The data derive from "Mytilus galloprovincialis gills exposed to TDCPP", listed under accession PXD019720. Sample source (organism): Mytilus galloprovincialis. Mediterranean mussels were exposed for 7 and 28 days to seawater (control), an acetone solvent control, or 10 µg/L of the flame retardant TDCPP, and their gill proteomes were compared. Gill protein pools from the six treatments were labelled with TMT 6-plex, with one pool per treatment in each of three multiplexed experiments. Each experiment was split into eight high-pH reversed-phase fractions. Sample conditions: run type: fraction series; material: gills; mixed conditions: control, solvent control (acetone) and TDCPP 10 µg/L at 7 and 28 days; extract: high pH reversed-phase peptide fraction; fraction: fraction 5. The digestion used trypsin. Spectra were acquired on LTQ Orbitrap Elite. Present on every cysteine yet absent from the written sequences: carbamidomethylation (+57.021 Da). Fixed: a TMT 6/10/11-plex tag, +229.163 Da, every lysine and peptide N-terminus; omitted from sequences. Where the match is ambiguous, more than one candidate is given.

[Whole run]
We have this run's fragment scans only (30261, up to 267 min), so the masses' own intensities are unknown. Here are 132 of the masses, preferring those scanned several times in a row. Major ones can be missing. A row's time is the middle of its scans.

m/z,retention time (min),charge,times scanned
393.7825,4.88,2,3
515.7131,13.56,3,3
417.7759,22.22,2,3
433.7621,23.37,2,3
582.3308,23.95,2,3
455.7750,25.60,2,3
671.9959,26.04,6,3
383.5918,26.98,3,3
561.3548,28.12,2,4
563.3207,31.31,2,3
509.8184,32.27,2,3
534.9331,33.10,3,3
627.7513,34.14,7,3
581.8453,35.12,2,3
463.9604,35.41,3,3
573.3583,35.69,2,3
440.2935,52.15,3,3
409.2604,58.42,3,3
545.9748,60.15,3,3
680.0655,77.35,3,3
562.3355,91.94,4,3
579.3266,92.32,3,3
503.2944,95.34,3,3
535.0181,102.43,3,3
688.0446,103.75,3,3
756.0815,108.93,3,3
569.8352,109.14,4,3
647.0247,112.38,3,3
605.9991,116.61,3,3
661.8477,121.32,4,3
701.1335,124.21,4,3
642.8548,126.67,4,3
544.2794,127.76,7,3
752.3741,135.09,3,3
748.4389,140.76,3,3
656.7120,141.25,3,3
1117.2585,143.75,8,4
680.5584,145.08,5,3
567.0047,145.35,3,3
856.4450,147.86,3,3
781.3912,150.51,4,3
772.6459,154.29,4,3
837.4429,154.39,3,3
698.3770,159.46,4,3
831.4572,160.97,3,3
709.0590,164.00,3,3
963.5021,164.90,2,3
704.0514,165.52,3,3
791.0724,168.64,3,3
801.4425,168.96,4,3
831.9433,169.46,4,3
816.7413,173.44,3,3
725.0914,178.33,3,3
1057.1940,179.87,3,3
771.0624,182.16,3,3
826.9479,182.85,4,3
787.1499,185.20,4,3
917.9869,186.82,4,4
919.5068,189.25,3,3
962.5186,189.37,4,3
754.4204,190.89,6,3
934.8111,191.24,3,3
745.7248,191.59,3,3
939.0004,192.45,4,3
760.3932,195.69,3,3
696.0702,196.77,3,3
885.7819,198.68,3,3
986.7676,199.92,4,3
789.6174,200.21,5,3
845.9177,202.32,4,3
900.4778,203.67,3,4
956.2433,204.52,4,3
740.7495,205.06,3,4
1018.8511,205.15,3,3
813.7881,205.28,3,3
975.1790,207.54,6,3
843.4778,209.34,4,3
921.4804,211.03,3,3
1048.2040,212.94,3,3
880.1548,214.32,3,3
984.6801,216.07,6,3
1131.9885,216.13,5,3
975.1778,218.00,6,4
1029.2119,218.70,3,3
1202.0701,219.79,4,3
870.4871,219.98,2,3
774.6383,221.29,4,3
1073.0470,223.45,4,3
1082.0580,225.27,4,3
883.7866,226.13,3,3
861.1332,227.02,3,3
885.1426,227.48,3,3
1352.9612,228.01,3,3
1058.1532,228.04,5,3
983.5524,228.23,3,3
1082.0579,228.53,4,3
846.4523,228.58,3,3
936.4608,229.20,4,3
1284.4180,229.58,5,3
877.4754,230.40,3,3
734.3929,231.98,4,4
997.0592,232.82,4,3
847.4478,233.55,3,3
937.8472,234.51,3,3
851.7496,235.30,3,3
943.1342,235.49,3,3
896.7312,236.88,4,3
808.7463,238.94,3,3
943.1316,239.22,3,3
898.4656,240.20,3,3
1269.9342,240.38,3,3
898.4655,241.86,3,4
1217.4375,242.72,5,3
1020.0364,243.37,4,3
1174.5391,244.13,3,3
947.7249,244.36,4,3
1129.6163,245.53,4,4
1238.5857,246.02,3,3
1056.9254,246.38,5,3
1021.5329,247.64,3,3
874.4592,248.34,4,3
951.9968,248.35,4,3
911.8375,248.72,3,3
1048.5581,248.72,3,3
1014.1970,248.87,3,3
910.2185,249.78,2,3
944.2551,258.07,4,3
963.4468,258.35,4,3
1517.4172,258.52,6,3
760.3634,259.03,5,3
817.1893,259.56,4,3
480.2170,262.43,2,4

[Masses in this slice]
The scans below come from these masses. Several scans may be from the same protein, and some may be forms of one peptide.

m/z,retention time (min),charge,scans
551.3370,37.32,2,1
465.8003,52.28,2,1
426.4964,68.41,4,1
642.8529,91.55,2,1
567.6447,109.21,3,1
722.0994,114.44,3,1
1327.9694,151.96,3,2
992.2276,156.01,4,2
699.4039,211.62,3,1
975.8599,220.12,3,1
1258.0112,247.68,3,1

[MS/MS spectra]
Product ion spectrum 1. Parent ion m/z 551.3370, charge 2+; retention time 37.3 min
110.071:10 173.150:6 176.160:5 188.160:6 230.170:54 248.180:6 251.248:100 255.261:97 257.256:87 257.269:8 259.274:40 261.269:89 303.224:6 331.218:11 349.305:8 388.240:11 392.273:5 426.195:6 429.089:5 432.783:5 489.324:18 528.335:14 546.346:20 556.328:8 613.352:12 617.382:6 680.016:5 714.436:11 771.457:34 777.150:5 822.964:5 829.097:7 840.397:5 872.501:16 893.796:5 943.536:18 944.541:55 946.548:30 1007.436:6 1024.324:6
Assigned peaks:
ion	m/z
y_2	489.324
y_3	546.346
y_4	617.382
y_5	714.436
y_6	771.457
b_1	331.218
b_2	388.240
b_4	556.328
b_5	613.352
y_3-H2O	528.335
a_1	303.224
intact tag	230.170
Match: TGPAGP(+15.99)K 90%
Protein: Collagen, type IX, alpha (MGAL_10B012587, A0A8B6GDL1)

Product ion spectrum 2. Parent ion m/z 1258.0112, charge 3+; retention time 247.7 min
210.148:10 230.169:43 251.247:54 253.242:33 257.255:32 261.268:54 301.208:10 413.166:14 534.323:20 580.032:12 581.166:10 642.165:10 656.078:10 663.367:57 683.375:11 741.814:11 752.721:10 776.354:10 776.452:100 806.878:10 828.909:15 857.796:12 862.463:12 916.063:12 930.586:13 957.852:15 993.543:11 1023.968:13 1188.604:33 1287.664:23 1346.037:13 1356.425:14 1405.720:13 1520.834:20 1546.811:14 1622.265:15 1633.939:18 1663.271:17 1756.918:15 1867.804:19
Assigned peaks:
ion	m/z
y_9	1520.834
y_10	1633.939
b_1	301.208
b_4	663.367
b_5	776.452
b_9	1188.604
b_10	1287.664
y_23-NH3²⁺	1546.811
a_3	534.323
int PEEG	413.166
intact tag	230.169
Match: ANFTLPEEGVLFDTVEFIELDKEEATK 90%
Protein: Heterogeneous nuclear ribonucleoprotein U-like protein 1 (MGAL_10B089237, A0A8B6GMB0)

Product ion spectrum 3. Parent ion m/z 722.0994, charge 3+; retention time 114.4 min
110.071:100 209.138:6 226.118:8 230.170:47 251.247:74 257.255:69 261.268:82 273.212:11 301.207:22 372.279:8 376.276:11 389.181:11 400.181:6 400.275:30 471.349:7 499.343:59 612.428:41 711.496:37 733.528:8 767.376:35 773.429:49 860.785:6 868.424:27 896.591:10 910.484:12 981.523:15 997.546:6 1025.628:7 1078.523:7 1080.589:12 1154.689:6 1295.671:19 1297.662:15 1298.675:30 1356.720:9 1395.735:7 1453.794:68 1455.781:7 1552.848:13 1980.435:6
Assigned peaks:
ion	m/z
y_1	376.276
y_2	733.528
y_3	896.591
y_4	1025.628
y_5	1154.689
y_8	1453.794
y_9	1552.848
b_1	301.207
b_2	400.275
b_3	499.343
b_4	612.428
b_5	711.496
a_1	273.212
a_2	372.279
a_3	471.349
intact tag	230.170
Match: AVVIVPSDEEYKK 99%
Protein: Heterogeneous nuclear ribonucleoprotein U-like protein 1 (MGAL_10B089237, A0A8B6GMB0)

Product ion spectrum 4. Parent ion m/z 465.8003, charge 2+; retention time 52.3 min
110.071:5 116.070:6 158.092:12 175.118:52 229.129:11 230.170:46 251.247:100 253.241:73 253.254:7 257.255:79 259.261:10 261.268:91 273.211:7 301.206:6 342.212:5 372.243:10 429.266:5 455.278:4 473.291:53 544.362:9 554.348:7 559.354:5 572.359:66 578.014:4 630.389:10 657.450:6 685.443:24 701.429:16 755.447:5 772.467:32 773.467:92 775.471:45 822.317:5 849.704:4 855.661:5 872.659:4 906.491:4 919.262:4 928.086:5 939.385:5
Assigned peaks:
ion	m/z
y_1	175.118
y_5	559.354
y_6	630.389
b_1	301.206
b_2	372.243
b_3	473.291
b_4	572.359
b_5	685.443
y_1-NH3	158.092
y_2-NH3	229.129
y_3-NH3	342.212
b_3-H2O	455.278
b_4-H2O	554.348
a_1	273.211
a_4	544.362
a_5	657.450
intact tag	230.170
Match: AATVIAR 99%
Protein: cAMP-dependent protein kinase regulator (MGAL_10B005773, A0A8B6DWN7)

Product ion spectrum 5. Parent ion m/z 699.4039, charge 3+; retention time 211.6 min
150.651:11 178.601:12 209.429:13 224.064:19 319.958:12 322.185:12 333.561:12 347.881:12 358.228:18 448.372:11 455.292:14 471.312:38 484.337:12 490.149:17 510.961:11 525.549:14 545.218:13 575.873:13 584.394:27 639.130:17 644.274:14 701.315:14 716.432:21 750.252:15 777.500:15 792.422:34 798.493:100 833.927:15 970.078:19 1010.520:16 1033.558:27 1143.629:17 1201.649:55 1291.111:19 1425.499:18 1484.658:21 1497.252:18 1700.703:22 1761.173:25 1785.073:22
Assigned peaks:
ion	m/z
y_2	322.185
y_6	792.422
y_8	1033.558
y_10	1201.649
b_1	358.228
b_2	471.312
b_3	584.394
b_5	798.493
Match: QLIVDPPAIQIVEEFR 99%
Protein: Arachidonate 5-lipoxygenase (MGAL_10B085277, A0A8B6DH95)

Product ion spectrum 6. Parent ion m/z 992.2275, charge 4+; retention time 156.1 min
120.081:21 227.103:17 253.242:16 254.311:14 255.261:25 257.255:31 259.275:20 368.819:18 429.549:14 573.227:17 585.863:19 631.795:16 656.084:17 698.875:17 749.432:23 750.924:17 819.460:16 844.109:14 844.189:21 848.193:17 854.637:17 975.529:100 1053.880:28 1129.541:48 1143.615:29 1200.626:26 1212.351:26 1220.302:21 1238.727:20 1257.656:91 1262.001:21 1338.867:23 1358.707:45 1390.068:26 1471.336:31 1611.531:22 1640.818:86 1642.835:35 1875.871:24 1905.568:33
Assigned peaks:
ion	m/z
y_6	749.432
y_8	975.529
y_10	1143.615
y_11	1200.626
y_12	1257.656
y_13	1358.707
immonium F	120.081
Match: RGPIGPSGPP(+15.99)GYCEFCNFAP(+15.99)GQTGGPAPEYIQLGR 10% or RGP(+15.99)IGPSGPP(+15.99)GYCEFCNFAPGQTGGPAPEYIQLGR 5% or RGPIGP(+15.99)SGPP(+15.99)GYCEFCNFAPGQTGGPAPEYIQLGR 5% or RGPIGPSGP(+15.99)P(+15.99)GYCEFCNFAPGQTGGPAPEYIQLGR 5%
The fragments leave the site open.
Protein: Collagen, type IX, alpha (MGAL_10B012587, A0A8B6GDL1), if the peptide is right

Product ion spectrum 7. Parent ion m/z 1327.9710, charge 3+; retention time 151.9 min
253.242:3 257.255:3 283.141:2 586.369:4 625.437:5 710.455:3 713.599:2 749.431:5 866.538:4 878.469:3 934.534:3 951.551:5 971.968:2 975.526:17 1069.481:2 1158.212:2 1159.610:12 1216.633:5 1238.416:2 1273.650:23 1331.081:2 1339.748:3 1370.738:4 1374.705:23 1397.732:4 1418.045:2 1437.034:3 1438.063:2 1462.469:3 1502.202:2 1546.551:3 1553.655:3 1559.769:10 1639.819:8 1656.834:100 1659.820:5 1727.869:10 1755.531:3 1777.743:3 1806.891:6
Assigned peaks:
ion	m/z
y_5	586.369
y_6	749.431
y_7	878.469
y_8	975.526
y_10	1159.610
y_11	1216.633
y_12	1273.650
y_13	1374.705
y_15	1559.769
y_16	1656.834
y_17	1727.869
b_5	710.455
b_8	951.551
b_12	1397.732
y_16-NH3	1639.819
b_8-NH3	934.534
int PGQ	283.141
Match: RGPIGPSGP(+15.99)P(+15.99)GYCEFCNFAPGQTGGP(+15.99)APEYIQLGR 35%
Protein: Collagen, type IX, alpha (MGAL_10B012587, A0A8B6GDL1), if the peptide is right

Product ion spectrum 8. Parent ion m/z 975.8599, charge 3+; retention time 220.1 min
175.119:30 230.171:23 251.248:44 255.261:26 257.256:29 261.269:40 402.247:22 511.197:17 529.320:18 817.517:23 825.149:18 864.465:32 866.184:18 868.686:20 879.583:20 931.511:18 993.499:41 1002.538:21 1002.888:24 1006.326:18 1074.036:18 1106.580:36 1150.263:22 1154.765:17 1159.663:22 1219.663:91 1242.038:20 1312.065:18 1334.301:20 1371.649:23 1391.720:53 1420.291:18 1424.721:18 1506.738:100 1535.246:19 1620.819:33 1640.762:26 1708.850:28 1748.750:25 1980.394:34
Assigned peaks:
ion	m/z
y_1	175.119
y_3	402.247
y_7	864.465
y_8	993.499
y_9	1106.580
y_10	1219.663
y_12	1391.720
y_13	1506.738
b_3	817.517
b_7	1159.663
intact tag	230.171
Match: KTEPSTGFIDGDLIESFLDLNR 90%
Protein: DNA damage-binding protein 1 (MGAL_10B061442, A0A8B6G855)

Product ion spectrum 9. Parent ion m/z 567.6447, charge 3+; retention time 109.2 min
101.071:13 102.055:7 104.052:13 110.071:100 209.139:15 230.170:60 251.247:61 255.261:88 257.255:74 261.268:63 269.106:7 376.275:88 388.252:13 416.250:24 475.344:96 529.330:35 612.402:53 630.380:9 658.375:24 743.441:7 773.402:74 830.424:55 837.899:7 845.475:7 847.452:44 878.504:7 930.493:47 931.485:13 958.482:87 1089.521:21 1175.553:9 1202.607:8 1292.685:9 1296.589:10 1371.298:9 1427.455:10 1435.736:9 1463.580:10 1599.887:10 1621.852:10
Assigned peaks:
ion	m/z
y_1	376.275
y_2	475.344
y_3	612.402
y_4	743.441
b_1	416.250
b_2	529.330
b_3	658.375
b_4	773.402
b_5	830.424
b_6	958.482
b_7	1089.521
a_1	388.252
a_3	630.380
a_6	930.493
int MH	269.106
immonium Q	101.071
immonium E	102.055
immonium M	104.052
immonium H	110.071
intact tag	230.170
Match: WIEDGQMHVK 99%
Protein: Fatty acid-binding protein 7, brain (MGAL_10B070918, A0A8B6CDJ8)

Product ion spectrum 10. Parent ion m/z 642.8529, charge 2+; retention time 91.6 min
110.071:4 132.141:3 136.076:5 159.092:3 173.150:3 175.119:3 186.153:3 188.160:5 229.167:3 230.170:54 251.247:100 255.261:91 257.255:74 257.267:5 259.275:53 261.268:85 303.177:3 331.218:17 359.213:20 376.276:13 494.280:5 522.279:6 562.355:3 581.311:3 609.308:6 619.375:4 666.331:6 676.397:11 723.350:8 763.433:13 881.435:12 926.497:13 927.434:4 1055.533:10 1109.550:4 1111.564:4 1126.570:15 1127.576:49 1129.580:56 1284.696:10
Assigned peaks:
ion	m/z
y_1	376.276
y_2	562.355
y_3	619.375
y_4	676.397
y_5	763.433
y_6	926.497
b_1	359.213
b_2	522.279
b_3	609.308
b_4	666.331
b_5	723.350
a_1	331.218
a_2	494.280
a_3	581.311
parent	1284.696
immonium Y	136.076
immonium W	159.092
intact tag	230.170
Match: EYSGGWK 99%
Protein: MORN repeat-containing protein 3 (MGAL_10B066686, A0A8B6D6L8)

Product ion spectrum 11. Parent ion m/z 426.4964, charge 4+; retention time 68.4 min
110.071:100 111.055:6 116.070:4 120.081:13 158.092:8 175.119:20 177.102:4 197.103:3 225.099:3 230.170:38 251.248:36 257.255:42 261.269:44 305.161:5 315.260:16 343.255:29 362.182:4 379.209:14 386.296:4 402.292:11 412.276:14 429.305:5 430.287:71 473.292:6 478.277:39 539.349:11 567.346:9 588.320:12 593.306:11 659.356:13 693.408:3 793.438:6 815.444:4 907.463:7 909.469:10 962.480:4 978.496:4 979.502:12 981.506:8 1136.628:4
Assigned peaks:
ion	m/z
y_1	175.119
y_3	379.209
y_4	478.277
y_5	593.306
y_8	1136.628
b_1	343.255
b_2	430.287
b_3	567.346
y_1-NH3	158.092
y_2-NH3	305.161
y_3-NH3	362.182
b_2-H2O	412.276
a_1	315.260
a_2	402.292
a_3	539.349
int SH-CO	197.103
int SH	225.099
int DK	473.292
int DKD	588.320
int ADKD	659.356
immonium H	110.071
immonium F	120.081
intact tag	230.170
Match: ISHADKDVGFR 99%
Protein: Collagen, type IX, alpha (MGAL_10B012587, A0A8B6GDL1)

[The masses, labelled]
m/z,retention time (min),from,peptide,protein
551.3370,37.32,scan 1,TGPAGP(+15.99)K,"Collagen, type IX, alpha (A0A8B6GDL1)"
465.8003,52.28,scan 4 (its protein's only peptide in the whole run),AATVIAR,cAMP-dependent protein kinase regulator (A0A8B6DWN7) (rests on one peptide)
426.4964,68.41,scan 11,ISHADKDVGFR,"Collagen, type IX, alpha (A0A8B6GDL1)"
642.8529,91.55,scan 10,EYSGGWK,MORN repeat-containing protein 3 (A0A8B6D6L8)
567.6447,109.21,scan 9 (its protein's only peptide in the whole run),WIEDGQMHVK,"Fatty acid-binding protein 7, brain (A0A8B6CDJ8) (rests on one peptide)"
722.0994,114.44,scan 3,AVVIVPSDEEYKK,Heterogeneous nuclear ribonucleoprotein U-like protein 1 (A0A8B6GMB0)
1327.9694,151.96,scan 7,RGPIGPSGP(+15.99)P(+15.99)GYCEFCNFAPGQTGGP(+15.99)APEYIQLGR (only a guess),"Collagen, type IX, alpha (A0A8B6GDL1), if the peptide is right"
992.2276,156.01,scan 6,RGPIGPSGPP(+15.99)GYCEFCNFAP(+15.99)GQTGGPAPEYIQLGR (only a guess),"Collagen, type IX, alpha (A0A8B6GDL1), if the peptide is right"
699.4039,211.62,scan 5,QLIVDPPAIQIVEEFR,Arachidonate 5-lipoxygenase (A0A8B6DH95)
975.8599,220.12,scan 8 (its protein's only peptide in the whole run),KTEPSTGFIDGDLIESFLDLNR,DNA damage-binding protein 1 (A0A8B6G855) (rests on one peptide)
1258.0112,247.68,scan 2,ANFTLPEEGVLFDTVEFIELDKEEATK,Heterogeneous nuclear ribonucleoprotein U-like protein 1 (A0A8B6GMB0)

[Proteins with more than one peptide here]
- Scans 1 and 11: 2 peptides of Collagen, type IX, alpha (MGAL_10B012587, A0A8B6GDL1). These scans cover residues 354-360 and 747-757 of its 1000 residues. Scans 6 and 7 may belong here too.
- Scans 2 and 3: 2 peptides of Heterogeneous nuclear ribonucleoprotein U-like protein 1 (MGAL_10B089237, A0A8B6GMB0). These scans cover residues 529-541 and 564-590 of its 823 residues.